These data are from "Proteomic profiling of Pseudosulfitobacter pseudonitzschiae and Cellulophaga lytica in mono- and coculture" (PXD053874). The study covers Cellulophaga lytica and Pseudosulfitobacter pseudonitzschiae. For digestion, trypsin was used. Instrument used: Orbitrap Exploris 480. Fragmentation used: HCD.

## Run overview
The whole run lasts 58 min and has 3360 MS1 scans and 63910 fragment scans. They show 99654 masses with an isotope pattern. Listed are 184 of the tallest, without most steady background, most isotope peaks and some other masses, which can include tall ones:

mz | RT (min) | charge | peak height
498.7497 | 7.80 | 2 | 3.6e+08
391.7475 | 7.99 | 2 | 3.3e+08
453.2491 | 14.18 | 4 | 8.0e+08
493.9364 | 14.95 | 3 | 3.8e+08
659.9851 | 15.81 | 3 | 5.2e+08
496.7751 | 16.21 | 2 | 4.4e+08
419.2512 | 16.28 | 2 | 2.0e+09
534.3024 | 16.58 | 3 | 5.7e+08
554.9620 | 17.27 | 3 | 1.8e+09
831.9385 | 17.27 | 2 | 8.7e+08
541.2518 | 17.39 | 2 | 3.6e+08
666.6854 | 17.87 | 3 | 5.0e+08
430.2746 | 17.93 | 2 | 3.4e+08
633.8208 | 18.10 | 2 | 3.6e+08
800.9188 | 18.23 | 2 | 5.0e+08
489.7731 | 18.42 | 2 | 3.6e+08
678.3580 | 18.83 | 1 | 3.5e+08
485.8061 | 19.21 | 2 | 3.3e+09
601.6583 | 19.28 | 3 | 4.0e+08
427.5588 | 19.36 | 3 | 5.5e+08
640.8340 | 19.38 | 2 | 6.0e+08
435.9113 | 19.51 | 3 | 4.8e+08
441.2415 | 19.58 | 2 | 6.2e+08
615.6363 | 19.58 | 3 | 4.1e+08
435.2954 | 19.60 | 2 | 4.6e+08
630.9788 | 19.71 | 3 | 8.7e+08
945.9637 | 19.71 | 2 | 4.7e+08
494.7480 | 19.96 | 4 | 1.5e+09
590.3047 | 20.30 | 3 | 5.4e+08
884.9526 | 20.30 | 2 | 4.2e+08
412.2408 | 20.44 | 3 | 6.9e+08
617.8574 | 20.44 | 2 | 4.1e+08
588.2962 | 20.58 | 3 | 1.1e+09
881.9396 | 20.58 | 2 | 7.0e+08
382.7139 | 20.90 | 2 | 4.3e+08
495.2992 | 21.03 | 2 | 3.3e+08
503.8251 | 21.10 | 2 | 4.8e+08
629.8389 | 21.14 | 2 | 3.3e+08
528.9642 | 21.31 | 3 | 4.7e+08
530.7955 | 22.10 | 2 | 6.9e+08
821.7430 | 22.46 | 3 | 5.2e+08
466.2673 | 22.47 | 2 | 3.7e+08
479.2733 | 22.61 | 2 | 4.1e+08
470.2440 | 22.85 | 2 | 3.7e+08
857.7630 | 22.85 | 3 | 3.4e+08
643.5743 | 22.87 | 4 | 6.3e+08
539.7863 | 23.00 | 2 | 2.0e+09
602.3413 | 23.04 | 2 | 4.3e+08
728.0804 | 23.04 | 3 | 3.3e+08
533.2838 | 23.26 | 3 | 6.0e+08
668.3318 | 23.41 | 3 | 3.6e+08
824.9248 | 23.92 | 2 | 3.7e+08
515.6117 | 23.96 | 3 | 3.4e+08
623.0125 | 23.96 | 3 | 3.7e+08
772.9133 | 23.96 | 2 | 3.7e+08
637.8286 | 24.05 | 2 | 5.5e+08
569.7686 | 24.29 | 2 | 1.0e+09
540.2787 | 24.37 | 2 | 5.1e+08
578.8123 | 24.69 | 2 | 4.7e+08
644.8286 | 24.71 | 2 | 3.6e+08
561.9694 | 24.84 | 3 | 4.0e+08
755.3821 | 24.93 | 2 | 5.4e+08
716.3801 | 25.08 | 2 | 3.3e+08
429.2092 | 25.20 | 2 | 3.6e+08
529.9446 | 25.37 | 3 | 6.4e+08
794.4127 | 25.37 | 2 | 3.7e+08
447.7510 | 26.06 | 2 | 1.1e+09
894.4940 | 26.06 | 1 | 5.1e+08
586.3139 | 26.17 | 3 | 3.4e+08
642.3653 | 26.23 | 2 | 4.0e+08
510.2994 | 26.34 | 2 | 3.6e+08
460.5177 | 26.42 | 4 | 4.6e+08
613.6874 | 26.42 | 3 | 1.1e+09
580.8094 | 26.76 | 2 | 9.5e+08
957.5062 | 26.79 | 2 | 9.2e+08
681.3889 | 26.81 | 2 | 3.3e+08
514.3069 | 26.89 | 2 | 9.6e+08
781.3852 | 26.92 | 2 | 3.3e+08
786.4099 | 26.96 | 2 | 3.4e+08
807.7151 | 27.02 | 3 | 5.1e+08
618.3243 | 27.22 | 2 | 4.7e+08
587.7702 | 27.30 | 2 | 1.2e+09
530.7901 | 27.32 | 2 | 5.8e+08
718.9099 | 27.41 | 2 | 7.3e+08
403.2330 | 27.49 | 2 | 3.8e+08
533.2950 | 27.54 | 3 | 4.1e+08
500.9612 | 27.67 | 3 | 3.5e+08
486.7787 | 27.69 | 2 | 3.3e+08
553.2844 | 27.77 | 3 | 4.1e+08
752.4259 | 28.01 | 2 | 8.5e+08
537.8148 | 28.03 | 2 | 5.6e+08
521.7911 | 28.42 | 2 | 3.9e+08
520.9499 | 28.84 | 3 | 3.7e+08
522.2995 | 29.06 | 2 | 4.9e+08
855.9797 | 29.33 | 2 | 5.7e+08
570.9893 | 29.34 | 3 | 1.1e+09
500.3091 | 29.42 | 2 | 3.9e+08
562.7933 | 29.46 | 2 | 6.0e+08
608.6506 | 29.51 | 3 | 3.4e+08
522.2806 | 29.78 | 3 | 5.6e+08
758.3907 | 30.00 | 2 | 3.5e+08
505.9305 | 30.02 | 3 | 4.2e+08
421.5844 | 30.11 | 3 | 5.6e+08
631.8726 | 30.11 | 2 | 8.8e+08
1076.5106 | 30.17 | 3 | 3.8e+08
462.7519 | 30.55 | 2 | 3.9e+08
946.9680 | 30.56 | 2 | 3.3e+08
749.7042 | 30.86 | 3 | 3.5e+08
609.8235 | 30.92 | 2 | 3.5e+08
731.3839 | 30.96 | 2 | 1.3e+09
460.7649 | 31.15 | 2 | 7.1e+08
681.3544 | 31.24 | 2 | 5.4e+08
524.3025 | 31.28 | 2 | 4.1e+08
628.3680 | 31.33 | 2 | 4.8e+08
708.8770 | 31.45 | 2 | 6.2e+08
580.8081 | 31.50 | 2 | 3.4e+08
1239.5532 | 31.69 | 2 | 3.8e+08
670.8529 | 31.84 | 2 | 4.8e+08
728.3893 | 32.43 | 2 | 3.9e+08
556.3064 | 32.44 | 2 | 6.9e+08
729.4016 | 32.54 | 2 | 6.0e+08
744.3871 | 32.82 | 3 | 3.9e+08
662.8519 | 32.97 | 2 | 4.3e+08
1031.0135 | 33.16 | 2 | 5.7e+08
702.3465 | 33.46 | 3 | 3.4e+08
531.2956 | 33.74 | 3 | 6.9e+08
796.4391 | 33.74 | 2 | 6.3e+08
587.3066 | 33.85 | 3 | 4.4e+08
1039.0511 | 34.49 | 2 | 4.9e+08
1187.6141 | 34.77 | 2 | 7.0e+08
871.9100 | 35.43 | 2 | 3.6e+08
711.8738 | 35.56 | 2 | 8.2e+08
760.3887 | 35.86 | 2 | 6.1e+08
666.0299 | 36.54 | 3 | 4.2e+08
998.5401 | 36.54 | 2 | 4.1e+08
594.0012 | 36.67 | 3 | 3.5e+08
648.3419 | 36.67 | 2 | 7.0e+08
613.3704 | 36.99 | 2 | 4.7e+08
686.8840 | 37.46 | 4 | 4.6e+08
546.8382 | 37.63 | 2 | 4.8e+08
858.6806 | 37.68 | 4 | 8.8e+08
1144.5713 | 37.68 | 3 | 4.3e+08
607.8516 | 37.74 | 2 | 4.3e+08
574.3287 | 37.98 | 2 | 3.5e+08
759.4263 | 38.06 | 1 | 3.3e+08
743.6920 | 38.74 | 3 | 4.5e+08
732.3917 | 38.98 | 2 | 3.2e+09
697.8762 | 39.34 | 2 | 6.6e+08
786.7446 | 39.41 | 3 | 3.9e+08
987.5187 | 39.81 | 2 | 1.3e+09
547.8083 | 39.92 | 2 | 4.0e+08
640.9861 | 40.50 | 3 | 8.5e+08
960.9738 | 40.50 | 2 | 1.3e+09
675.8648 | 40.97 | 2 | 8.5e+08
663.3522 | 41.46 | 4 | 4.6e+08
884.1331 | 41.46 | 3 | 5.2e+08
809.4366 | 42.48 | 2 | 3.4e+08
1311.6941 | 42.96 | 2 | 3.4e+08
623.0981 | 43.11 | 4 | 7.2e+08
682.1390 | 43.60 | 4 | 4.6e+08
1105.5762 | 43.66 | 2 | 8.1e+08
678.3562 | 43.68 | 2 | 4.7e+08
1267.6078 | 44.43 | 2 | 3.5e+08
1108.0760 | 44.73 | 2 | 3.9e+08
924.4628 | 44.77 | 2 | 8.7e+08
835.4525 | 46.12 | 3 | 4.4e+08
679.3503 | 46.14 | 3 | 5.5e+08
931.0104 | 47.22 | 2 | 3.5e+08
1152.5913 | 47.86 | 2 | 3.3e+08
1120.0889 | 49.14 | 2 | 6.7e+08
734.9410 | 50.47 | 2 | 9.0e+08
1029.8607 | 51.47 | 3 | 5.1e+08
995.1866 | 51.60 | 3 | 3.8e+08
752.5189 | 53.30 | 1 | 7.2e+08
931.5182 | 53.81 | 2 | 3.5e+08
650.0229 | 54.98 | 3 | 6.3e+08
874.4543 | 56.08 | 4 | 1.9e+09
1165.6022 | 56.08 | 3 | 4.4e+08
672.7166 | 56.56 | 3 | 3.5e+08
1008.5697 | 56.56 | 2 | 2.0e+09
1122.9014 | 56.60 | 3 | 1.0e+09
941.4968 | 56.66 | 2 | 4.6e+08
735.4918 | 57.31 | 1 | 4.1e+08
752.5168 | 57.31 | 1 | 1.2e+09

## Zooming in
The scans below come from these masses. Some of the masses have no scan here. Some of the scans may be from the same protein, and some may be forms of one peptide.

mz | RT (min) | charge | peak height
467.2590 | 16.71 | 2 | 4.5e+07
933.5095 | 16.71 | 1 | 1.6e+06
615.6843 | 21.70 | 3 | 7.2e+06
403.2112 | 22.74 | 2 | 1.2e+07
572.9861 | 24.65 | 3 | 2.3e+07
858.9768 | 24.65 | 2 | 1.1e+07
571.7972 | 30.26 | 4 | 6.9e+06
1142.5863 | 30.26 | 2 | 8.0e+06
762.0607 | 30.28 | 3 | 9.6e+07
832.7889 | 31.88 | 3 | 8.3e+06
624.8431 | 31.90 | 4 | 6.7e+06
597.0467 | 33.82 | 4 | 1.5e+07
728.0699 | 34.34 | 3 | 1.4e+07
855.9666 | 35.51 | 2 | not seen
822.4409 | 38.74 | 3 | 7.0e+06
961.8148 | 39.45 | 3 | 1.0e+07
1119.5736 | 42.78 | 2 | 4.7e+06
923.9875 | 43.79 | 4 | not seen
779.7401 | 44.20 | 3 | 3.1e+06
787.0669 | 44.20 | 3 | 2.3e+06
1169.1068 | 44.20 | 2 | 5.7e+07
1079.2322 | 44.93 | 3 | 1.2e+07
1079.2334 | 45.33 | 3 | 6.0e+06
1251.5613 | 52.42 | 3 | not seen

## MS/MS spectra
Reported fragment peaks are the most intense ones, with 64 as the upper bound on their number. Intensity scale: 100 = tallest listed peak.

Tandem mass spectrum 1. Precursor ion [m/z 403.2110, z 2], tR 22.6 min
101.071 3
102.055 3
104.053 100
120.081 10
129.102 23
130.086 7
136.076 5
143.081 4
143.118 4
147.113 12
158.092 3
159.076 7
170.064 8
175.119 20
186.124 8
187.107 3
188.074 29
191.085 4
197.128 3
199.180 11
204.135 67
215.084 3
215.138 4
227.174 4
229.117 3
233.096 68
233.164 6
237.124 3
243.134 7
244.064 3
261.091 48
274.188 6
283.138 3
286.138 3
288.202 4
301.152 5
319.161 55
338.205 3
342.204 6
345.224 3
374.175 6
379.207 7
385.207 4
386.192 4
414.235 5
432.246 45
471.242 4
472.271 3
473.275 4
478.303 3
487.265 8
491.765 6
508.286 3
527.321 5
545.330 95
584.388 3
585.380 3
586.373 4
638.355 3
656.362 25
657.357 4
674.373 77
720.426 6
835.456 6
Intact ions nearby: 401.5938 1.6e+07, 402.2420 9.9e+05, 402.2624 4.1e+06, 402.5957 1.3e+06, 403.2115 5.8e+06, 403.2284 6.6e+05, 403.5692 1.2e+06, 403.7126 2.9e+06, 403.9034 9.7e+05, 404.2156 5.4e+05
Marked peaks:
102.055: immonium E
104.053: immonium M
129.102: y_1-H2O
130.086: y_1-NH3
147.113: y_1
186.124: y_2-H2O
187.107: y_2-NH3
199.180: int(LL-CO)
204.135: y_2
215.138: int(EL-CO)
227.174: int(LL)
229.117: int(LD)
233.096: a_2
243.134: int(EL)
261.091: b_2
286.138: int(LDG)
301.152: y_3-H2O
319.161: y_3
342.204: int(LLD)
374.175: b_3
414.235: y_4-H2O
432.246: y_4
471.242: int(ELLD)
527.321: y_5-H2O
545.330: y_5
656.362: y_6-H2O
674.373: y_6
Best hit: MELLDGK
Match confidence: very strong, 99%
From: Bifunctional protein FolD (folD, F0RF32)

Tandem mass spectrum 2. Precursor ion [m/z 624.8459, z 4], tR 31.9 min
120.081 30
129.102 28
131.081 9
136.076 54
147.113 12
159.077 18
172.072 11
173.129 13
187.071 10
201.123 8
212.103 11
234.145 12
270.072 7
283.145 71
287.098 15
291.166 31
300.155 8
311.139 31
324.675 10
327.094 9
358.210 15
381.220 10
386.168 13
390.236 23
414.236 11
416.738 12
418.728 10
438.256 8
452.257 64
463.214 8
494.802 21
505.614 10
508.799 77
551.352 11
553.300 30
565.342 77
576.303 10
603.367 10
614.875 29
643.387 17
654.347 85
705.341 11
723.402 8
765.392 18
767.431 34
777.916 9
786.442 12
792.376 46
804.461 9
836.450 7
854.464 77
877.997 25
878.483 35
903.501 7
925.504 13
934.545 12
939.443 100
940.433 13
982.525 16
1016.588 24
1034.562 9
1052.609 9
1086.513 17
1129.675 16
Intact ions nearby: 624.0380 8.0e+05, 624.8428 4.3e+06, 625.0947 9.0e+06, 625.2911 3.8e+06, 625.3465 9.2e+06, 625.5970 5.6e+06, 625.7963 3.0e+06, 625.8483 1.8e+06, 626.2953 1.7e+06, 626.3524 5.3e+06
Marked peaks:
129.102: y_1-H2O
136.076: immonium Y
147.113: y_1
159.077: a_2
172.072: int(GN)
173.129: int(SL-CO)
187.071: b_2
201.123: int(SL)
234.145: y_2
287.098: int(GND)
291.166: y_3
324.675: b_6²⁺
381.220: b_7²⁺
386.168: int(VGND)
390.236: y_4
414.236: b_4
416.738: b_8²⁺
418.728: y_8-H2O²⁺
452.257: b_9²⁺
505.614: b_15³⁺
508.799: b_10²⁺
553.300: y_5
565.342: b_11²⁺
603.367: int(PHLAAI)
614.875: b_12²⁺
643.387: b_13²⁺
654.347: y_6
767.431: y_7
777.916: b_16-NH3²⁺
836.450: y_8-H2O
854.464: y_8
903.501: b_9
925.504: y_9
982.525: y_10
1016.588: b_10
1129.675: b_11
Best hit: GEKVPHLAAIIVGNDGASLTYVGSK
Match confidence: very strong, 99%
From: Bifunctional protein FolD (folD, F0RF32)

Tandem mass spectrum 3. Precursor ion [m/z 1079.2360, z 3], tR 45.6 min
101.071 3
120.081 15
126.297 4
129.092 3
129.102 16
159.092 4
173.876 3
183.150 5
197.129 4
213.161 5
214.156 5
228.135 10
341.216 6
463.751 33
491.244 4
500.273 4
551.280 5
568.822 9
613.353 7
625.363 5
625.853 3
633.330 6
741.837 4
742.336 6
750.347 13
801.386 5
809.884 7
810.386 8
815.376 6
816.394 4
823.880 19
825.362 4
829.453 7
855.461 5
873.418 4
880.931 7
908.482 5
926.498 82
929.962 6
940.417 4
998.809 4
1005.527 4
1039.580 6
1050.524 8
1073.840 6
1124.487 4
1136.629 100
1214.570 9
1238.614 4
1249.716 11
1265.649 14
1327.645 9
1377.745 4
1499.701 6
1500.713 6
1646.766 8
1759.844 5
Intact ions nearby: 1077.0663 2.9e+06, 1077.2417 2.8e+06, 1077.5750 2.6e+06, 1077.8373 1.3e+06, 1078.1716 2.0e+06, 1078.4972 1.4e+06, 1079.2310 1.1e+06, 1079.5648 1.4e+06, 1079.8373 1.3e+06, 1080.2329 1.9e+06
Marked peaks:
101.071: immonium Q
120.081: immonium F
129.102: y_1-H2O
213.161: int(IV)
228.135: int(LN)
463.751: y_8²⁺
491.244: y_4
500.273: b_4
568.822: y_10²⁺
613.353: b_5
625.363: y_11²⁺
741.837: b_13-NH3²⁺
742.336: b_13-NH3²⁺ M+1
750.347: b_13²⁺
815.376: b_14-NH3²⁺
823.880: b_14²⁺
829.453: y_7
855.461: b_7
908.482: y_8-H2O
926.498: y_8
929.962: b_16²⁺
1039.580: y_9
1050.524: b_18²⁺
1136.629: y_10
1214.570: b_10
1249.716: y_11
1327.645: b_11
1499.701: b_13
1500.713: b_13 M+1
1646.766: b_14
1759.844: b_15
Best hit: KIEELNQDDEIDGFIVQLPLPPQIDTQK
Match confidence: very strong, 99%
From: Bifunctional protein FolD (folD, F0RF32)

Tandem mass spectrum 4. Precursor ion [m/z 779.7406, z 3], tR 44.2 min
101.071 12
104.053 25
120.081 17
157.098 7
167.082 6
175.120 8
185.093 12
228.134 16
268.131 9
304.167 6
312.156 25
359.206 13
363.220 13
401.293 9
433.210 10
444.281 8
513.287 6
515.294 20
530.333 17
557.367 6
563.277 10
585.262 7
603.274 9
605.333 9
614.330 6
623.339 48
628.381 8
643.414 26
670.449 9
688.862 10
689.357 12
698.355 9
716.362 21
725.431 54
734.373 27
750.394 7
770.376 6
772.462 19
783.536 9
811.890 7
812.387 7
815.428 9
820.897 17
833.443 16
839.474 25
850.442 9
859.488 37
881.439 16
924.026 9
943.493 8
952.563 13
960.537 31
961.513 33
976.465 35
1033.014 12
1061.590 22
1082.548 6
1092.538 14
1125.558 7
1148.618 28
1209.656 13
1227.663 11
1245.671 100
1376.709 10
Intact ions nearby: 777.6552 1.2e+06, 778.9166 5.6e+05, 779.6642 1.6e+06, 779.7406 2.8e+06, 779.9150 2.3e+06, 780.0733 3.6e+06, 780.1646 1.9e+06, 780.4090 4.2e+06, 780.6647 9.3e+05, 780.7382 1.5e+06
Marked peaks:
101.071: immonium Q
104.053: immonium M
120.081: immonium F
157.098: b_2
167.082: int(PS-H2O)
175.120: y_1
185.093: int(PS)
228.134: int(VQ)
304.167: b_3
401.293: y_3
433.210: b_4
530.333: y_4
603.274: b_6-H2O
614.330: y_11-H2O²⁺
623.339: y_11²⁺
643.414: y_5
688.862: y_12²⁺
716.362: b_7-H2O
734.373: b_7
772.462: y_6
815.428: b_8-H2O
833.443: b_8
850.442: y_15-NH3²⁺
859.488: y_7
943.493: b_9-H2O
960.537: y_8
961.513: b_9
1061.590: y_9
1082.548: y_19-NH3²⁺
1092.538: b_10
1148.618: y_10
1227.663: y_11-H2O
1245.671: y_11
1376.709: y_12
Best hit: VGFESTLVQMPSTTSEIELLR
Match confidence: very strong, 99%
From: Bifunctional protein FolD (folD, F0RF32)
Apparently also in the isolation window: IVRHEDMPFLEDGTPVDIVLNPLGVPSR (4+), giving y_3 359.206, y_5 515.294, y_6 628.381, y_7 725.431, b_6 750.394, y_8 839.474, b_7 881.439, y_9 952.563, b_9 1125.558

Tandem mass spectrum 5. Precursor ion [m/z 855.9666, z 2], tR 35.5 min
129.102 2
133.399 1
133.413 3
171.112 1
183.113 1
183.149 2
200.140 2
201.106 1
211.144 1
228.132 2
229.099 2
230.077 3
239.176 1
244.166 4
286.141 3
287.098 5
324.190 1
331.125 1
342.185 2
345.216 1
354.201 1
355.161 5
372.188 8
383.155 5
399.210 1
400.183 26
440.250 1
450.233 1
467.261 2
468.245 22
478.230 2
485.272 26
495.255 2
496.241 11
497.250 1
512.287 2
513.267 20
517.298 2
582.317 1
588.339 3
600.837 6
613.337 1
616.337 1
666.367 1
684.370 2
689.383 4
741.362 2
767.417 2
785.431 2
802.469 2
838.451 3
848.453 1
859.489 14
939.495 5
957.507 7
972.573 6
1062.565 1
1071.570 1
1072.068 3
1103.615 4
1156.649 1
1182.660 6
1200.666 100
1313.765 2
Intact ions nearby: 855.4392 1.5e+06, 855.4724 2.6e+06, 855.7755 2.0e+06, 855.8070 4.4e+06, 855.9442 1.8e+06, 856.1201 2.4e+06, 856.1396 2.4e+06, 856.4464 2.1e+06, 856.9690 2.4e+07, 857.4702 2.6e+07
Marked peaks: no assignments
Best hit: unidentified

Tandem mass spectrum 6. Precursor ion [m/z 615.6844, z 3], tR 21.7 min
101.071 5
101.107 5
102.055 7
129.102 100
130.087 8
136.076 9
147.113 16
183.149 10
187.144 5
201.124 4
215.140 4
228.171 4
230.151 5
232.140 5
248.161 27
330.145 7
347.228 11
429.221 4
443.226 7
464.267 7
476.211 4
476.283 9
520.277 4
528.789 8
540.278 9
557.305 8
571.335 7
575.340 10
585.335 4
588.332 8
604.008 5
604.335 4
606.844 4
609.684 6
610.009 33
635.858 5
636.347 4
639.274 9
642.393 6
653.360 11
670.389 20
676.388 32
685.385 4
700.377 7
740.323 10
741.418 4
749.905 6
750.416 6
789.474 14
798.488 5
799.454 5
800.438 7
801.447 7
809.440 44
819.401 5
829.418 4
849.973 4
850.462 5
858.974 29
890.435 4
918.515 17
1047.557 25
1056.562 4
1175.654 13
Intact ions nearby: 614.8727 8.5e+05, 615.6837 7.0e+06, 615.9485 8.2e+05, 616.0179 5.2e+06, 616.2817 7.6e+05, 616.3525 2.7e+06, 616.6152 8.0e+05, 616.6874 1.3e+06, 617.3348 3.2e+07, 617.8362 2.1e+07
Marked peaks:
101.071: immonium Q
101.107: a_1
102.055: immonium E
129.102: y_1-H2O
130.087: y_1-NH3
147.113: y_1
187.144: int(IT-CO)
201.124: int(TV)
215.140: int(IT)
228.171: b_2
230.151: y_2-H2O
248.161: y_2
347.228: y_3
443.226: int(SNQI)
464.267: b_8²⁺
520.277: b_9-NH3²⁺
528.789: b_9²⁺
540.278: b_5-NH3
557.305: b_5
575.340: y_5
585.335: b_10²⁺
588.332: y_10²⁺
609.684: precursor-H2O³⁺
610.009: precursor-NH3³⁺
635.858: b_11²⁺
642.393: a_6
653.360: b_6-NH3
670.389: b_6
676.388: y_6
685.385: b_12²⁺
749.905: b_13²⁺
789.474: y_7
798.488: b_7
800.438: y_14-H2O²⁺
809.440: y_14²⁺
849.973: b_15²⁺
850.462: y_15-NH3²⁺
858.974: y_15²⁺
918.515: y_8
1047.557: y_9
1056.562: b_9
1175.654: y_10
Best hit: KVSNQIKEEITVEVTK
Match confidence: very strong, 99%
From: Bifunctional protein FolD (folD, F0RF32)

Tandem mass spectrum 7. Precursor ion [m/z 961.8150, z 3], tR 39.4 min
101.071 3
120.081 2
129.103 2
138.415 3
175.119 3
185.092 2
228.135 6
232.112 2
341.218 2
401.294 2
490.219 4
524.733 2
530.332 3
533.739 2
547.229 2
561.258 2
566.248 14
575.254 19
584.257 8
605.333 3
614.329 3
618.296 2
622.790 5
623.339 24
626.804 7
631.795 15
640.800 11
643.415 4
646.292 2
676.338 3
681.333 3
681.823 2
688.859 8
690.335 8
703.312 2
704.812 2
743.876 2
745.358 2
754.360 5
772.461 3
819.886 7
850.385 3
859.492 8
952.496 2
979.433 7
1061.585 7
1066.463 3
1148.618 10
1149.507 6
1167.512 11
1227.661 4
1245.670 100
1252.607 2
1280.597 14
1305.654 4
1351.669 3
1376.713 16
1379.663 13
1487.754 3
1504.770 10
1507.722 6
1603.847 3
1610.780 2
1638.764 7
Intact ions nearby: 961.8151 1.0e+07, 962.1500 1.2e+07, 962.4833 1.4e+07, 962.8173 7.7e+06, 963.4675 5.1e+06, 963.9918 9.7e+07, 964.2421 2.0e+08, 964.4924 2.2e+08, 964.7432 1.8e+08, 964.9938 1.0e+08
Compared with scan 4, this peptide measures about 546.22 Da heavier. Recurring here: scan 4's y_6, y_7, y_9, y_10, y_11, y_11²⁺, y_12 and y_12²⁺. Moved by the same mass: scan 4's b_3 to 850.385 (b_7 here), b_4 to 979.433 (b_8 here), b_7 to 1280.597 (b_11 here), b_8 to 1379.663 (b_12 here), b_9 to 1507.722 (b_13 here).
Marked peaks:
101.071: immonium Q
120.081: immonium F
175.119: y_1
185.092: int(PS)
228.135: int(VQ)
341.218: int(LVQ)
490.219: b_8²⁺
524.733: b_9-H2O²⁺
530.332: y_4
533.739: b_9²⁺
547.229: b_4
575.254: b_10-H2O²⁺
584.257: b_10²⁺
614.329: y_11-H2O²⁺
623.339: y_11²⁺
631.795: b_11-H2O²⁺
640.800: b_11²⁺
643.415: y_5
681.333: b_12-H2O²⁺
681.823: b_12-NH3²⁺
688.859: y_12²⁺
690.335: b_12²⁺
743.876: y_13-H2O²⁺
745.358: b_13-H2O²⁺
754.360: b_13²⁺
772.461: y_6
819.886: b_14²⁺
850.385: b_7
859.492: y_7
979.433: b_8
1061.585: y_9
1066.463: b_9
1148.618: y_10
1149.507: b_10-H2O
1167.512: b_10
1227.661: y_11-H2O
1245.670: y_11
1252.607: a_11
1280.597: b_11
1351.669: a_12
1376.713: y_12
1379.663: b_12
1487.754: y_13-NH3
1504.770: y_13
1507.722: b_13
1603.847: y_14
1638.764: b_14
Best hit: SC[+71.0371]ERVGFESTLVQMPSTTSEIELLR
Match confidence: strong, 90%
From: Bifunctional protein FolD (folD, F0RF32)

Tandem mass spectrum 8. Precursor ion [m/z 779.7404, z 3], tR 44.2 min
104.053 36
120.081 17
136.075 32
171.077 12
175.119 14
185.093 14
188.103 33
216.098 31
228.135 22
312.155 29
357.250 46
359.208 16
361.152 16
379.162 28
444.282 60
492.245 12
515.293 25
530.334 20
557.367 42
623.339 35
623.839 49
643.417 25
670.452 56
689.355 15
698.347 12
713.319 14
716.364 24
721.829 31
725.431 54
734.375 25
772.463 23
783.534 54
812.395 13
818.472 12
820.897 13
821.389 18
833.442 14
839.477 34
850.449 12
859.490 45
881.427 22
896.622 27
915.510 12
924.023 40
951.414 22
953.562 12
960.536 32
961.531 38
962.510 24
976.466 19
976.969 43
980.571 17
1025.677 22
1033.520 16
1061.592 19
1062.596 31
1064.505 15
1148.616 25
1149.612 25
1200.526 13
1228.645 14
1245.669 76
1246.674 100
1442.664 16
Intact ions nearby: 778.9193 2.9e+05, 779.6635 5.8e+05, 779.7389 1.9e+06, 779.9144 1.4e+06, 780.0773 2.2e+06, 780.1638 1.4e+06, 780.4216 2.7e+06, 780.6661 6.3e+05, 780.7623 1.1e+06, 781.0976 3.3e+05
The same precursor as scan 4 and at about the same time. Shared peaks include that scan's y_5, y_6, y_7, y_8, y_9, y_10, y_11 and y_11²⁺.
Marked peaks:
104.053: immonium M
120.081: immonium F
175.119: y_1
530.334: y_4
623.339: y_11²⁺
623.839: y_11²⁺ M+1
643.417: y_5
716.364: b_7-H2O
734.375: b_7
772.463: y_6
833.442: b_8
850.449: y_15-NH3²⁺
859.490: y_7
960.536: y_8
961.531: y_8 M+1
1061.592: y_9
1148.616: y_10
1149.612: y_10 M+1
1228.645: y_11-NH3
1245.669: y_11
1246.674: y_11 M+1
Best hit: VGFESTLVQMPSTTSEIELLR
Match confidence: very strong, 99%
From: Bifunctional protein FolD (folD, F0RF32)
Apparently also in the isolation window: IVRHEDMPFLEDGTPVDIVLNPLGVPSR (4+), giving y_5 515.293, y_7 725.431, y_8 839.477, b_7 881.427

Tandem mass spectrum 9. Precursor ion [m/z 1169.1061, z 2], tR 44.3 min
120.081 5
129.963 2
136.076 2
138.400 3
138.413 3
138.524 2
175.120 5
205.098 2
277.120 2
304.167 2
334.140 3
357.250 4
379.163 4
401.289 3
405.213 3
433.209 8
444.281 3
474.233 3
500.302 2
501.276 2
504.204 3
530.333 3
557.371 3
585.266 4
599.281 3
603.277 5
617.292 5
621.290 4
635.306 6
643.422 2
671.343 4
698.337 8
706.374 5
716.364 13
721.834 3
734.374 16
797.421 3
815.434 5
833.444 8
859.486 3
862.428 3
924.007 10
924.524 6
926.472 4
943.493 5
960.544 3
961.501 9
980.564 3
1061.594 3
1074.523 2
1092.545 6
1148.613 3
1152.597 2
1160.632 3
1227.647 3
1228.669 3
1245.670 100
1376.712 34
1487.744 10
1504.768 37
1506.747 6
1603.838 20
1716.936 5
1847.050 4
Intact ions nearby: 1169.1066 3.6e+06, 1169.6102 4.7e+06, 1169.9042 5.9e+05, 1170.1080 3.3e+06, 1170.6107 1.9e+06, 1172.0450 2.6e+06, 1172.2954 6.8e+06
Same neutral mass as scan 8, in a different charge state and at about the same time. Shared peaks include scan 8's y_1, y_4, y_5, y_7, y_8, y_9, y_10 and y_11.
Marked peaks:
120.081: immonium F
175.120: y_1
205.098: int(GF)
277.120: int(FE)
304.167: b_3
334.140: int(GFE)
401.289: y_3
405.213: a_4
433.209: b_4
530.333: y_4
603.277: b_6-H2O
621.290: b_6
643.422: y_5
716.364: b_7-H2O
734.374: b_7
815.434: b_8-H2O
833.444: b_8
859.486: y_7
943.493: b_9-H2O
960.544: y_8
961.501: b_9
1061.594: y_9
1074.523: b_10-H2O
1092.545: b_10
1148.613: y_10
1227.647: y_11-H2O
1245.670: y_11
1376.712: y_12
1487.744: y_13-NH3
1504.768: y_13
1603.838: y_14
1716.936: y_15
Best hit: VGFESTLVQMPSTTSEIELLR
Match confidence: very strong, 99%
From: Bifunctional protein FolD (folD, F0RF32)

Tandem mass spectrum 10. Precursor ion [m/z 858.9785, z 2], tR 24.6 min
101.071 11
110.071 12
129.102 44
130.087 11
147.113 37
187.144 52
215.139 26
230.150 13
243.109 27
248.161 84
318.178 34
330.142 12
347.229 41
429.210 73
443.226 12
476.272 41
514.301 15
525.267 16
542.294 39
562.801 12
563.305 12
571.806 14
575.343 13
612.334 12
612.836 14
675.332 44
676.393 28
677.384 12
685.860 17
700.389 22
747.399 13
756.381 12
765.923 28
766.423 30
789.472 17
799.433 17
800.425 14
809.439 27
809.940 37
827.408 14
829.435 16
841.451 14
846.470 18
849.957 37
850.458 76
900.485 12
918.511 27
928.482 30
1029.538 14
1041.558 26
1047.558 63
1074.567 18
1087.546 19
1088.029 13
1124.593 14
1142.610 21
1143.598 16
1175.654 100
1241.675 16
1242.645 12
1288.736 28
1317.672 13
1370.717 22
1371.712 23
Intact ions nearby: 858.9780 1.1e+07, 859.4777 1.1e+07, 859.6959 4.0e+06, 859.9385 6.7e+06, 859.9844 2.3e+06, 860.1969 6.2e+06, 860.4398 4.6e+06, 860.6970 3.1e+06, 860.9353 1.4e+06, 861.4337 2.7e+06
Relative to scan 6, this peptide measures about 128.09 Da lighter. The peaks in common include scan 6's y_3, y_5, y_6, y_7, y_8, y_9, y_10 and y_14²⁺. Moved by the same mass, divided by the ion's charge: that scan's b_5 to 429.210 (b_4 here), b_6 to 542.294 (b_5 here), b_9 to 928.482 (b_8 here), b_11²⁺ to 571.806 (b_10²⁺ here), b_13²⁺ to 685.860 (b_12²⁺ here).
Marked peaks:
101.071: immonium Q
129.102: y_1-H2O
130.087: y_1-NH3
147.113: y_1
187.144: int(IT-CO)
215.139: int(IT)
230.150: y_2-H2O
243.109: int(NQ)
248.161: y_2
330.142: int(SNQ)
347.229: y_3
429.210: b_4
443.226: int(SNQI)
476.272: y_4
514.301: a_5
525.267: b_5-NH3
542.294: b_5
562.801: b_10-H2O²⁺
563.305: b_10-H2O²⁺ M+1
571.806: b_10²⁺
575.343: y_5
612.334: b_11-H2O²⁺
612.836: b_11-H2O²⁺ M+1
676.393: y_6
685.860: b_12²⁺
700.389: y_12-NH3²⁺
765.923: y_13²⁺
766.423: y_13²⁺ M+1
789.472: y_7
799.433: b_7
809.439: y_14²⁺
809.940: y_14²⁺ M+1
850.458: precursor-NH3²⁺
900.485: a_8
918.511: y_8
928.482: b_8
1029.538: y_9-H2O
1041.558: b_9
1047.558: y_9
1124.593: b_10-H2O
1142.610: b_10
1175.654: y_10
1241.675: b_11
1288.736: y_11
1370.717: b_12
1371.712: b_12 M+1
Best hit: VSNQIKEEITVEVTK
Match confidence: very strong, 99%
From: Bifunctional protein FolD (folD, F0RF32)

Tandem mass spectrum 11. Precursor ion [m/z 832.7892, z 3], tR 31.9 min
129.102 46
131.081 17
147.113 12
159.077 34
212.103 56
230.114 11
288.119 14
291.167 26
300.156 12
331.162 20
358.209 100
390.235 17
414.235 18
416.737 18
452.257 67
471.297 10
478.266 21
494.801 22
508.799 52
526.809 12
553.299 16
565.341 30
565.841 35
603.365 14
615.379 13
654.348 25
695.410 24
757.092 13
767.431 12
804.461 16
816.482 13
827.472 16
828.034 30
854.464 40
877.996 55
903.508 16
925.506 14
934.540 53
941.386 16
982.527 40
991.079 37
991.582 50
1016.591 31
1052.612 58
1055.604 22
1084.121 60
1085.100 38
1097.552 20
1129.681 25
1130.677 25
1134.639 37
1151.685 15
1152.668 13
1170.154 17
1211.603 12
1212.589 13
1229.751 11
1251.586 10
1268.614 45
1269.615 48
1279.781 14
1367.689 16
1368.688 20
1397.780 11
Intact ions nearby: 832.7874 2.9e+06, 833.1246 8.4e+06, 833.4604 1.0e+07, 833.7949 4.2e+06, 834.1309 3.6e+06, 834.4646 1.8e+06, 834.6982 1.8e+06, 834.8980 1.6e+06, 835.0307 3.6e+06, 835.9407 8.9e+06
The same neutral mass as scan 2, in a different charge state and at about the same time. The peaks in common include that scan's y_3, y_4, y_5, y_6, y_7, y_8, y_9 and y_10.
Marked peaks:
129.102: y_1-H2O
147.113: y_1
159.077: a_2
291.167: y_3
390.235: y_4
414.235: b_4
416.737: b_8²⁺
452.257: b_9²⁺
508.799: b_10²⁺
553.299: y_5
565.341: b_11²⁺
565.841: b_11²⁺ M+1
603.365: int(PHLAAI)
654.348: y_6
767.431: y_7
854.464: y_8
903.508: b_9
925.506: y_9
982.527: y_10
1016.591: b_10
1097.552: y_11
1129.681: b_11
1130.677: b_11 M+1
1211.603: y_12
1251.586: y_13-NH3
1268.614: y_13
1269.615: y_13 M+1
1367.689: y_14
1368.688: y_14 M+1
Best hit: GEKVPHLAAIIVGNDGASLTYVGSK
Match confidence: very strong, 99%
From: Bifunctional protein FolD (folD, F0RF32)

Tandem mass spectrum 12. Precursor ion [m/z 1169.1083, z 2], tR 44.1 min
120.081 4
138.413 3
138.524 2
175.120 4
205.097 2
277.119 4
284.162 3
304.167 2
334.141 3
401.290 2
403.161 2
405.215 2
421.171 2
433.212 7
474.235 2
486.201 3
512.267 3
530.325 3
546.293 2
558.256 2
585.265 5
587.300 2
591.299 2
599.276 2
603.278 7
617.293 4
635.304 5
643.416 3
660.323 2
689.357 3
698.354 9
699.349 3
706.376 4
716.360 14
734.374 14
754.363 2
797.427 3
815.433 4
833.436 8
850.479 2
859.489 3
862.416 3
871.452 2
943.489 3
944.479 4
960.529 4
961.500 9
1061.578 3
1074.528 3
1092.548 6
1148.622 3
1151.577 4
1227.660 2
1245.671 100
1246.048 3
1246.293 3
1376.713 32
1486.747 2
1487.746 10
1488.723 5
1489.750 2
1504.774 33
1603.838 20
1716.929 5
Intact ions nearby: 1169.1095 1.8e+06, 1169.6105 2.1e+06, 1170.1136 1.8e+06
The same neutral mass as scan 4, in a different charge state and at about the same time. Recurring here: that scan's y_4, y_5, y_7, y_8, y_9, y_10, y_11 and y_12.
Marked peaks:
120.081: immonium F
175.120: y_1
205.097: int(GF)
277.119: int(FE)
304.167: b_3
334.141: int(GFE)
401.290: y_3
405.215: a_4
421.171: int(GFES)
433.212: b_4
530.325: y_4
603.278: b_6-H2O
643.416: y_5
706.376: a_7
716.360: b_7-H2O
734.374: b_7
815.433: b_8-H2O
833.436: b_8
859.489: y_7
943.489: b_9-H2O
944.479: b_9-NH3
960.529: y_8
961.500: b_9
1061.578: y_9
1074.528: b_10-H2O
1092.548: b_10
1148.622: y_10
1227.660: y_11-H2O
1245.671: y_11
1376.713: y_12
1486.747: y_13-H2O
1487.746: y_13-NH3
1504.774: y_13
1603.838: y_14
1716.929: y_15
Best hit: VGFESTLVQMPSTTSEIELLR
Match confidence: very strong, 99%
From: Bifunctional protein FolD (folD, F0RF32)

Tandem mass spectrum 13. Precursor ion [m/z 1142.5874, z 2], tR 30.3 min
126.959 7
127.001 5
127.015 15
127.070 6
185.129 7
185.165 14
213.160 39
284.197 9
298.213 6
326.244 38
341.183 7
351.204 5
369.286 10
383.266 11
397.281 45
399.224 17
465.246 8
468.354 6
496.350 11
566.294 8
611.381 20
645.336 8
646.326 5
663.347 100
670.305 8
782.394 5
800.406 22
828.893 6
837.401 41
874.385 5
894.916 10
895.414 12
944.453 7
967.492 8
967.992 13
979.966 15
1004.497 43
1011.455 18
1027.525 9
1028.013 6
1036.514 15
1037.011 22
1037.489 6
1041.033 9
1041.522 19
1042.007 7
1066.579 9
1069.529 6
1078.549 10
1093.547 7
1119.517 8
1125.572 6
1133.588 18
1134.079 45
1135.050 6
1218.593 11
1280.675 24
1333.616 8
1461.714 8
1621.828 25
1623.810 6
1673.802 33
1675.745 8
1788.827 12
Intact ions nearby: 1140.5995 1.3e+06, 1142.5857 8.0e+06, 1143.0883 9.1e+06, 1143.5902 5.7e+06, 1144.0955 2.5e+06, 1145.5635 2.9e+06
Marked peaks:
185.129: int(LA)
185.165: a_2
213.160: b_2
284.197: int(LAV)
298.213: int(LLA)
326.244: b_3
341.183: int(PDK)
351.204: y_3
369.286: a_4
397.281: b_4
399.224: int(LAVD)
465.246: y_4
468.354: a_5
496.350: b_5
566.294: y_5
611.381: b_6
645.336: y_6-H2O
646.326: y_6-NH3
663.347: y_6
670.305: int(PDKDVD)
782.394: y_7-H2O
800.406: y_7
828.893: y_15-NH3²⁺
837.401: y_15²⁺
894.916: y_16²⁺
895.414: y_16²⁺ M+1
944.453: y_17²⁺
967.492: b_18²⁺
967.992: b_18²⁺ M+1
979.966: y_18²⁺
1004.497: y_9
1036.514: y_19²⁺
1037.011: y_19²⁺ M+1
1041.033: b_19²⁺
1066.579: b_10
1069.529: b_20²⁺
1119.517: y_10
1133.588: precursor-H2O²⁺
1134.079: precursor-NH3²⁺
1218.593: y_11
1280.675: b_12
1333.616: y_12
1461.714: y_13
1621.828: b_15
1673.802: y_15
1788.827: y_16
Best hit: VLLAVDPDKDVDGFHPTNFGK
Match confidence: very strong, 99%
From: Bifunctional protein FolD (folD, F0RF32)

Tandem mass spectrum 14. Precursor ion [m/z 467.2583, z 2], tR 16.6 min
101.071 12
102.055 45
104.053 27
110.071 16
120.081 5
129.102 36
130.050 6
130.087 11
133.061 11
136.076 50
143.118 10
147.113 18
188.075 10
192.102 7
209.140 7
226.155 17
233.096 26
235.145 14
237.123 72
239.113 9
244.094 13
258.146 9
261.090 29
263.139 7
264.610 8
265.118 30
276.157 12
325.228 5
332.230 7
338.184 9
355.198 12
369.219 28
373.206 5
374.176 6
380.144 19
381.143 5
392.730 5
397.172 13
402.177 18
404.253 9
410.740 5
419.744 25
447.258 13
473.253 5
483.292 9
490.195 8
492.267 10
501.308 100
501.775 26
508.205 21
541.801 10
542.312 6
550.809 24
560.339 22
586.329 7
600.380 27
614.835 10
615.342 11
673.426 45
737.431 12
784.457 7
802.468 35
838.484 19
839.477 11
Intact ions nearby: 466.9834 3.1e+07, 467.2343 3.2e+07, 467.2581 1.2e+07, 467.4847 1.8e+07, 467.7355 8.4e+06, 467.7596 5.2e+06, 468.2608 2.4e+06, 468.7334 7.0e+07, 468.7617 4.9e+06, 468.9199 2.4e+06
Against scan 1, the neutral mass is about 128.09 Da heavier. Shared peaks include that scan's b_2, b_3 and y_1. Shifted by that mass: scan 1's y_2 to 332.230 (y_3 here), y_3 to 447.258 (y_4 here), y_4 to 560.339 (y_5 here), y_5 to 673.426 (y_6 here), y_6 to 802.468 (y_7 here).
Marked peaks:
102.055: immonium E
104.053: immonium M
129.102: y_1-H2O
130.087: y_1-NH3
147.113: y_1
233.096: a_2
261.090: b_2
332.230: y_3
374.176: b_3
392.730: y_7-H2O²⁺
447.258: y_4
560.339: y_5
673.426: y_6
784.457: y_7-H2O
802.468: y_7
Best hit: MELLDGKK
Match confidence: very strong, 99%
From: Bifunctional protein FolD (folD, F0RF32)
Apparently also in the isolation window: TYDQEGAVYTHVPKEK (4+), giving b_2 265.118, y_2 276.157, b_3 380.144, y_3 404.253, y_4 501.308, b_4 508.205, y_6 737.431, y_7 838.484

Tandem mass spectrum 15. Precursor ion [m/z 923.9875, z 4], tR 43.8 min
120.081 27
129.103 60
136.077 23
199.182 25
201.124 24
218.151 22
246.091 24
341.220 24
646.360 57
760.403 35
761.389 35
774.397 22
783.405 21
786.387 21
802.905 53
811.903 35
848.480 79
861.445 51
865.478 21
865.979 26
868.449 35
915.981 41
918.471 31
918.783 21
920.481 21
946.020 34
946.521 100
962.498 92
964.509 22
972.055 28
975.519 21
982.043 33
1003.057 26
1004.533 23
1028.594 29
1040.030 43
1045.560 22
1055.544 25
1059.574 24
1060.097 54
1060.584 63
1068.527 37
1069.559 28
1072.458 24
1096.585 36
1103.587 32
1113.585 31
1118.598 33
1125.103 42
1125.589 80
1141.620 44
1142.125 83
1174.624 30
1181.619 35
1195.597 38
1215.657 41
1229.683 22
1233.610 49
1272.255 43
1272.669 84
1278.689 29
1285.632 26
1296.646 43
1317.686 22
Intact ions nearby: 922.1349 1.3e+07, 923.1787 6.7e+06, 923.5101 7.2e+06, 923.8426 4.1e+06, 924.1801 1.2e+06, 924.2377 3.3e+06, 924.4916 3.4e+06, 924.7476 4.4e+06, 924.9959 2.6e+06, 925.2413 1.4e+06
Marked peaks: no assignments
Best hit: no peptide assigned
Several fragments fit a peptide of similar m/z: MKFFIDTANLAQIKEAQELGVLDGVTTNPSLMAK (4+), giving y_2 218.151, y_6 646.360, y_7 760.403, y_8 861.445, y_9 962.498, y_12 1233.610

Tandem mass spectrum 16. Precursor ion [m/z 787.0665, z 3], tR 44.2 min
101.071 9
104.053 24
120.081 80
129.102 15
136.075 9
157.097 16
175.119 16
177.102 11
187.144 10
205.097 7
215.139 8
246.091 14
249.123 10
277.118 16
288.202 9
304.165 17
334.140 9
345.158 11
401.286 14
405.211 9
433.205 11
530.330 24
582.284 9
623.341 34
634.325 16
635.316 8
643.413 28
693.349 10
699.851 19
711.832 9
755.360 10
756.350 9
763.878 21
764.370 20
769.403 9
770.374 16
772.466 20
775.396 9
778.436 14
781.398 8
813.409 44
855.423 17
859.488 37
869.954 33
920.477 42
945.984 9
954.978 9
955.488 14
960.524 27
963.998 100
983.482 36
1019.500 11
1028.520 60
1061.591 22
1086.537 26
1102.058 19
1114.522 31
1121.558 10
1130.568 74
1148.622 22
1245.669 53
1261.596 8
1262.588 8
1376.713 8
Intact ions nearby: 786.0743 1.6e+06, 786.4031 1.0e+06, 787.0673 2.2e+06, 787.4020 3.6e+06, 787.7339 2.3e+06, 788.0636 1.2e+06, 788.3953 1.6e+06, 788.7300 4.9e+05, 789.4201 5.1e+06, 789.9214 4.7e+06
Marked peaks: no assignments
Best hit: unknown

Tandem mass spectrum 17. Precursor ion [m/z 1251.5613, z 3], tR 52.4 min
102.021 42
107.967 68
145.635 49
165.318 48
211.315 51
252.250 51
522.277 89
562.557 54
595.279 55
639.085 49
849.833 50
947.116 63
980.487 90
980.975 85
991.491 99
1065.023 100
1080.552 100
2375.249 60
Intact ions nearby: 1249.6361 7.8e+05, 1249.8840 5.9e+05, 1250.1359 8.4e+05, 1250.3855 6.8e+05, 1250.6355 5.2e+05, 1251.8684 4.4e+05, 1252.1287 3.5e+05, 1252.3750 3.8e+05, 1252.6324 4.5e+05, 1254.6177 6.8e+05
Marked peaks: no assignments
Best hit: not identified

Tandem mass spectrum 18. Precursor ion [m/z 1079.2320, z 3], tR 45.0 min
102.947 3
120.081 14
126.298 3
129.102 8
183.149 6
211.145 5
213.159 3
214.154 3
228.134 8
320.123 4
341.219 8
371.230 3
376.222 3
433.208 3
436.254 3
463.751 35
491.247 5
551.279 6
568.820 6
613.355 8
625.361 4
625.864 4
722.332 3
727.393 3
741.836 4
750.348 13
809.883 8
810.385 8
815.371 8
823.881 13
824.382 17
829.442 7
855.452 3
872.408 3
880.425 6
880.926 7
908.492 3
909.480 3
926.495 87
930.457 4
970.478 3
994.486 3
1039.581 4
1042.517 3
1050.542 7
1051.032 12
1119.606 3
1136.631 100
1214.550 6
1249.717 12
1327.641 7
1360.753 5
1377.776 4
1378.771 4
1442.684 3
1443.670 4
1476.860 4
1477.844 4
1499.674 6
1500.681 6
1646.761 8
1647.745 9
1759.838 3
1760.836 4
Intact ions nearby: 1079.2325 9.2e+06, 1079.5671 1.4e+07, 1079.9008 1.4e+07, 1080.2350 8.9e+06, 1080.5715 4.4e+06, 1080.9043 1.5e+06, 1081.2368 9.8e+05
Same precursor as scan 3. Recurring here: that scan's y_7, y_8, y_8²⁺, y_9, y_10, y_10²⁺, y_11 and y_11²⁺.
Marked peaks:
120.081: immonium F
129.102: y_1-H2O
183.149: int(LP-CO)
211.145: int(LP)
213.159: int(IV)
228.134: int(LN)
320.123: int(DGF)
341.219: int(IVQ)
371.230: b_3
376.222: y_3
433.208: int(IDGF)
436.254: int(LPPQ)
463.751: y_8²⁺
491.247: y_4
568.820: y_10²⁺
613.355: b_5
625.361: y_11²⁺
625.864: y_11²⁺ M+1
727.393: b_6
741.836: b_13-NH3²⁺
750.348: b_13²⁺
815.371: b_14-NH3²⁺
823.881: b_14²⁺
824.382: b_14²⁺ M+1
829.442: y_7
855.452: b_7
880.425: b_15²⁺
880.926: b_15²⁺ M+1
908.492: y_8-H2O
926.495: y_8
970.478: b_8
1039.581: y_9
1119.606: y_10-NH3
1136.631: y_10
1214.550: b_10
1249.717: y_11
1327.641: b_11
1360.753: y_12-NH3
1377.776: y_12
1378.771: y_12 M+1
1499.674: b_13
1500.681: b_13 M+1
1646.761: b_14
1759.838: b_15
1760.836: b_15 M+1
Best hit: KIEELNQDDEIDGFIVQLPLPPQIDTQK
Match confidence: very strong, 99%
From: Bifunctional protein FolD (folD, F0RF32)

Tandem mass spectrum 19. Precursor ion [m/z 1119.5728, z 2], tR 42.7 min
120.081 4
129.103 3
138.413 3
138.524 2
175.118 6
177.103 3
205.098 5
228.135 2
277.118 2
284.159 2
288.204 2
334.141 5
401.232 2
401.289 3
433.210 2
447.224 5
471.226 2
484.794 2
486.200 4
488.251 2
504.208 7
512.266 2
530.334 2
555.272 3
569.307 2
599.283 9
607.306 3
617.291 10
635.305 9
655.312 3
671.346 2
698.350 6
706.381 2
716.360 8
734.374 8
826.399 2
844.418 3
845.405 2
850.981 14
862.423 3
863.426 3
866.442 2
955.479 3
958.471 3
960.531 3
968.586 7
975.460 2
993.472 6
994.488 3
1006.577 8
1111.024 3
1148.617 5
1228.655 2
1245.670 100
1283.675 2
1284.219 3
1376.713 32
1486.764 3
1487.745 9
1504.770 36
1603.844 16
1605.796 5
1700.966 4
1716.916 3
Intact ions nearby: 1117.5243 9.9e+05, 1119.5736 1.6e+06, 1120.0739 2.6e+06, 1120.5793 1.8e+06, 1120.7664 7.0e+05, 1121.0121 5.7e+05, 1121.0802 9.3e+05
Compared with scan 9, this peptide measures about 99.07 Da lighter. The peaks in common include that scan's y_4, y_8, y_10, y_11, y_12, y_13, y_14 and y_15. Moved by the same mass: that scan's b_3 to 205.098 (b_2 here), b_4 to 334.141 (b_3 here), b_7 to 635.305 (b_6 here), b_8 to 734.374 (b_7 here), b_9 to 862.423 (b_8 here).
Marked peaks:
120.081: immonium F
175.118: y_1
177.103: a_2
205.098: b_2
228.135: int(VQ)
277.118: int(FE)
288.204: y_2
334.141: b_3
401.289: y_3
504.208: b_5-H2O
530.334: y_4
607.306: a_6
617.291: b_6-H2O
635.305: b_6
706.381: a_7
716.360: b_7-H2O
734.374: b_7
844.418: b_8-H2O
845.405: b_8-NH3
862.423: b_8
960.531: y_8
975.460: b_9-H2O
993.472: b_9
1148.617: y_10
1228.655: y_11-NH3
1245.670: y_11
1376.713: y_12
1486.764: y_13-H2O
1487.745: y_13-NH3
1504.770: y_13
1603.844: y_14
1716.916: y_15
Best hit: GFESTLVQMPSTTSEIELLR
Match confidence: very strong, 99%
From: Bifunctional protein FolD (folD, F0RF32)

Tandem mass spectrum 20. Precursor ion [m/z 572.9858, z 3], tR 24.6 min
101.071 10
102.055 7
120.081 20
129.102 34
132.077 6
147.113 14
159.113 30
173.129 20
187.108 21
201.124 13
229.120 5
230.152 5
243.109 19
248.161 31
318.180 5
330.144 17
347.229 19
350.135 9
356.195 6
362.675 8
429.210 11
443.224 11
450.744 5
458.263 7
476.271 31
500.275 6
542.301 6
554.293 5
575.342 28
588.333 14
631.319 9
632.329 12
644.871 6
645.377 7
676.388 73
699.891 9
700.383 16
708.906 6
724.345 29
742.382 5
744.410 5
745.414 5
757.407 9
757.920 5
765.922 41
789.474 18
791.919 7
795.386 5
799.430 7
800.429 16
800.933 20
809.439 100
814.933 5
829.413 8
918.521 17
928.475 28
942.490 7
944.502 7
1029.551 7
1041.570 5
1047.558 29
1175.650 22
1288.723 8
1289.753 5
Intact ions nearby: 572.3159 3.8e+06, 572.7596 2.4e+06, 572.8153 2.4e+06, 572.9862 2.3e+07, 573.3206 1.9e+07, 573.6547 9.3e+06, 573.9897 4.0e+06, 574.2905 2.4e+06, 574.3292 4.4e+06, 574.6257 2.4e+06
Same neutral mass as scan 10, at another charge and at about the same time. The peaks in common include that scan's y_5, y_6, y_7, y_8, y_9, y_10, y_13²⁺ and y_14²⁺.
Marked peaks:
101.071: immonium Q
102.055: immonium E
129.102: y_1-H2O
147.113: y_1
159.113: a_2
173.129: int(TV-CO)
187.108: b_2
201.124: int(TV)
229.120: int(VE)
230.152: y_2-H2O
243.109: int(NQ)
248.161: y_2
330.144: int(SNQ)
347.229: y_3
356.195: int(NQI)
429.210: b_4
443.224: int(SNQI)
458.263: y_4-H2O
476.271: y_4
500.275: int(IKEE)
575.342: y_5
588.333: y_10²⁺
644.871: y_11²⁺
645.377: y_11²⁺ M+1
676.388: y_6
699.891: y_12-H2O²⁺
700.383: y_12-NH3²⁺
708.906: y_12²⁺
757.407: y_13-NH3²⁺
765.922: y_13²⁺
789.474: y_7
799.430: b_7
800.429: y_14-H2O²⁺
800.933: y_14-NH3²⁺
809.439: y_14²⁺
918.521: y_8
928.475: b_8
1029.551: y_9-H2O
1041.570: b_9
1047.558: y_9
1175.650: y_10
Best hit: VSNQIKEEITVEVTK
Match confidence: very strong, 99%
From: Bifunctional protein FolD (folD, F0RF32)

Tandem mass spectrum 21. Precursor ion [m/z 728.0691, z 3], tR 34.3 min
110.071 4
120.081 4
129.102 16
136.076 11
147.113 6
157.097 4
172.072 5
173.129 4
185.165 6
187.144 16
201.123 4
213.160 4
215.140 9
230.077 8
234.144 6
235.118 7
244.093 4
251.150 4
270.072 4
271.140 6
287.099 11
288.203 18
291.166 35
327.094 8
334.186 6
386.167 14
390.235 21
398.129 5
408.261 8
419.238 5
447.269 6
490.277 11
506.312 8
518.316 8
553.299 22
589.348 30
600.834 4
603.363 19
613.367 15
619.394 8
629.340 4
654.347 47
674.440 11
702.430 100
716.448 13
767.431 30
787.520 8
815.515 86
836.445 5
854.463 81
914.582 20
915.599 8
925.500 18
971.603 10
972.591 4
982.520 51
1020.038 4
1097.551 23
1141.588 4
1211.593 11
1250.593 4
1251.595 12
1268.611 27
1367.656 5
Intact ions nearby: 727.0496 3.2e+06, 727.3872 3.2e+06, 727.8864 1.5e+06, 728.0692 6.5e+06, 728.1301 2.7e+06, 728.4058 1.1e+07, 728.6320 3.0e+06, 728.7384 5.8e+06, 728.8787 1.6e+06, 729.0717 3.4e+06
Against scan 11, this peptide measures about 314.16 Da lighter. Recurring here: scan 11's y_6, y_7, y_8, y_9, y_10, y_11, y_12 and y_13. Moved by the same mass, divided by the ion's charge: scan 11's b_9 to 589.348 (b_6 here), b_10 to 702.430 (b_7 here), b_11 to 815.515 (b_8 here), b_11²⁺ to 408.261 (b_8²⁺ here).
Marked peaks:
110.071: immonium H
129.102: y_1-H2O
136.076: immonium Y
147.113: y_1
157.097: int(VG)
172.072: int(GN)
173.129: int(SL-CO)
185.165: int(IV-CO)
187.144: int(LT-CO)
201.123: int(SL)
213.160: int(IV)
215.140: int(LT)
230.077: int(ND)
234.144: y_2
235.118: int(PH)
244.093: int(DGA)
251.150: int(HL)
271.140: int(VGN)
287.099: int(GND)
291.166: y_3
334.186: b_3
386.167: int(VGND)
390.235: y_4
408.261: b_8²⁺
419.238: int(PHLA)
447.269: b_4
490.277: int(PHLAA)
553.299: y_5
589.348: b_6
600.834: b_12²⁺
603.363: int(PHLAAI)
654.347: y_6
674.440: a_7
702.430: b_7
767.431: y_7
787.520: a_8
815.515: b_8
836.445: y_8-H2O
854.463: y_8
914.582: b_9
925.500: y_9
971.603: b_10
982.520: y_10
1097.551: y_11
1211.593: y_12
1250.593: y_13-H2O
1251.595: y_13-NH3
1268.611: y_13
Best hit: VPHLAAIIVGNDGASLTYVGSK
Match confidence: very strong, 99%
From: Bifunctional protein FolD (folD, F0RF32)

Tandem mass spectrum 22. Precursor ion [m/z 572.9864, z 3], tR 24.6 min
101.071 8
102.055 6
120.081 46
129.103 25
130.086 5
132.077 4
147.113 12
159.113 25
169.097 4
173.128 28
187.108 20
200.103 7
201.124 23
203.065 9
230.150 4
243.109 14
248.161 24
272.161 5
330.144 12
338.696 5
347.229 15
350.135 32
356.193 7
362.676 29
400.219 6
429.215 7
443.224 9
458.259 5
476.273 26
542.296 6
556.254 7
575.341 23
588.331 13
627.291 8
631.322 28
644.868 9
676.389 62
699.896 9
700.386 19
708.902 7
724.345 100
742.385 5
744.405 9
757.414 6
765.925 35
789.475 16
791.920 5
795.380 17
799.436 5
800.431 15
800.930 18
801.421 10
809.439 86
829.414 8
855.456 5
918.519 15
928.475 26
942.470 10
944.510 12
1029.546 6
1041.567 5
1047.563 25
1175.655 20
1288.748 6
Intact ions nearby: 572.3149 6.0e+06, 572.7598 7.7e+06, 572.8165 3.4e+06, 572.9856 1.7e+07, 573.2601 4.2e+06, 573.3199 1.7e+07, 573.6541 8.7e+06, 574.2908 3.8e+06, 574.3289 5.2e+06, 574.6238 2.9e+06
The same precursor as scan 20 and at about the same time. The peaks in common include scan 20's y_8, y_9, y_10, y_10²⁺, y_11²⁺, y_12²⁺, y_13²⁺ and y_14²⁺.
Marked peaks:
101.071: immonium Q
102.055: immonium E
129.103: y_1-H2O
130.086: y_1-NH3
147.113: y_1
159.113: a_2
169.097: b_2-H2O
173.128: int(TV-CO)
187.108: b_2
201.124: int(TV)
230.150: y_2-H2O
243.109: int(NQ)
248.161: y_2
330.144: int(SNQ)
338.696: y_6²⁺
347.229: y_3
356.193: int(NQI)
400.219: b_7²⁺
429.215: b_4
443.224: int(SNQI)
458.259: y_4-H2O
476.273: y_4
542.296: b_5
575.341: y_5
588.331: y_10²⁺
644.868: y_11²⁺
676.389: y_6
699.896: y_12-H2O²⁺
700.386: y_12-NH3²⁺
708.902: y_12²⁺
757.414: y_13-NH3²⁺
765.925: y_13²⁺
789.475: y_7
799.436: b_7
800.431: y_14-H2O²⁺
800.930: y_14-NH3²⁺
809.439: y_14²⁺
918.519: y_8
928.475: b_8
1029.546: y_9-H2O
1041.567: b_9
1047.563: y_9
1175.655: y_10
1288.748: y_11
Best hit: VSNQIKEEITVEVTK
Match confidence: very strong, 99%
From: Bifunctional protein FolD (folD, F0RF32)
Apparently also in the isolation window: SDFAPAMYSR (2+), giving b_2 203.065, b_3 350.135, y_4 556.254, y_5 627.291, y_6 724.345, y_7 795.380

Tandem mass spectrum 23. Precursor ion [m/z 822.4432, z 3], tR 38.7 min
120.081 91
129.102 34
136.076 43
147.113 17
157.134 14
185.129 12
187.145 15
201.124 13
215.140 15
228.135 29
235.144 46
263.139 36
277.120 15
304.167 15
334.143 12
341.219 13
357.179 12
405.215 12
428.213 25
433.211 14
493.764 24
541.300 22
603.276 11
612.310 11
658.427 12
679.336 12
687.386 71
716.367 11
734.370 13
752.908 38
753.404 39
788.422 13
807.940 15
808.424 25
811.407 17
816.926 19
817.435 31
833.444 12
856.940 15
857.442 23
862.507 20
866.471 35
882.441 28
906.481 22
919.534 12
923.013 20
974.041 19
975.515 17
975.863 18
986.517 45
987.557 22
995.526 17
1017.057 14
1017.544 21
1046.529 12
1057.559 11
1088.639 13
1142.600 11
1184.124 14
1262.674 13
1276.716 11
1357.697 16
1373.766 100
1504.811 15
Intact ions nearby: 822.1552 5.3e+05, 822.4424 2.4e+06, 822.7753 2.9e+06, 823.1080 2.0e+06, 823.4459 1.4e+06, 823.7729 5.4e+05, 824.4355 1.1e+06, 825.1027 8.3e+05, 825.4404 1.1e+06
Compared with scan 12, the neutral mass is about 128.11 Da heavier. Shared peaks include that scan's b_3, b_4, b_7 and b_8. Moved by the same mass: that scan's y_4 to 658.427 (y_5 here), y_8 to 1088.639 (y_9 here), y_10 to 1276.716 (y_11 here), y_11 to 1373.766 (y_12 here), y_12 to 1504.811 (y_13 here).
Marked peaks:
120.081: immonium F
129.102: a_2
147.113: y_1
187.145: int(TL-CO)
215.140: int(TL)
228.135: int(VQ)
277.120: int(FE)
304.167: b_3
334.143: int(GFE)
341.219: int(LVQ)
405.215: a_4
433.211: b_4
603.276: b_6-H2O
658.427: y_5
687.386: y_12²⁺
716.367: b_7-H2O
734.370: b_7
752.908: y_13²⁺
753.404: y_13²⁺ M+1
807.940: y_14-H2O²⁺
808.424: y_14-NH3²⁺
833.444: b_8
866.471: y_15²⁺
923.013: y_16²⁺
1017.057: y_18²⁺
1088.639: y_9
1276.716: y_11
1373.766: y_12
1504.811: y_13
Best hit: VGFESTLVQMPSTTSEIELLRK
Match confidence: strong, 90%
From: Bifunctional protein FolD (folD, F0RF32)

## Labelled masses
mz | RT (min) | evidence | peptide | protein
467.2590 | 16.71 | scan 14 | MELLDGKK | folD
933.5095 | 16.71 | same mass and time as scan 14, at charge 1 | MELLDGKK | folD
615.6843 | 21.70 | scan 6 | KVSNQIKEEITVEVTK | folD
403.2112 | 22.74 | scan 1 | MELLDGK | folD
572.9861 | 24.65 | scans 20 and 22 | VSNQIKEEITVEVTK | folD
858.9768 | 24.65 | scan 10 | VSNQIKEEITVEVTK | folD
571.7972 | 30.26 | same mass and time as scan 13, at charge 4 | VLLAVDPDKDVDGFHPTNFGK | folD
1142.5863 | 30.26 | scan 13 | VLLAVDPDKDVDGFHPTNFGK | folD
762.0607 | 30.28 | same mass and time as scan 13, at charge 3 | VLLAVDPDKDVDGFHPTNFGK | folD
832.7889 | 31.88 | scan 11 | GEKVPHLAAIIVGNDGASLTYVGSK | folD
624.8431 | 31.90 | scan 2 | GEKVPHLAAIIVGNDGASLTYVGSK | folD
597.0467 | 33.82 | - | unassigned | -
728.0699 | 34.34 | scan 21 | VPHLAAIIVGNDGASLTYVGSK | folD
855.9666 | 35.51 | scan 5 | unassigned | -
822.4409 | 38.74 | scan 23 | VGFESTLVQMPSTTSEIELLRK | folD
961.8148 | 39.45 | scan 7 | SC[+71.0371]ERVGFESTLVQMPSTTSEIELLR | folD
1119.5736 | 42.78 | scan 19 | GFESTLVQMPSTTSEIELLR | folD
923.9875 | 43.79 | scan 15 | unassigned | -
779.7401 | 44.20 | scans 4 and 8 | VGFESTLVQMPSTTSEIELLR | folD
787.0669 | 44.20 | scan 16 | unassigned | -
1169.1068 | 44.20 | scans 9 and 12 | VGFESTLVQMPSTTSEIELLR | folD
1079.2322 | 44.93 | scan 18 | KIEELNQDDEIDGFIVQLPLPPQIDTQK | folD
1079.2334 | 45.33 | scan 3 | KIEELNQDDEIDGFIVQLPLPPQIDTQK | folD
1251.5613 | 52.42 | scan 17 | unassigned | -

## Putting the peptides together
- Scans 1, 2, 3, 4, 6, 7, 8, 9, 10, 11, 12, 13, 14, 18, 19, 20, 21, 22 and 23: 12 peptides of Bifunctional protein FolD (folD, F0RF32). These scans cover residues 1-23, 28-52 and 55-128 of its 295 residues.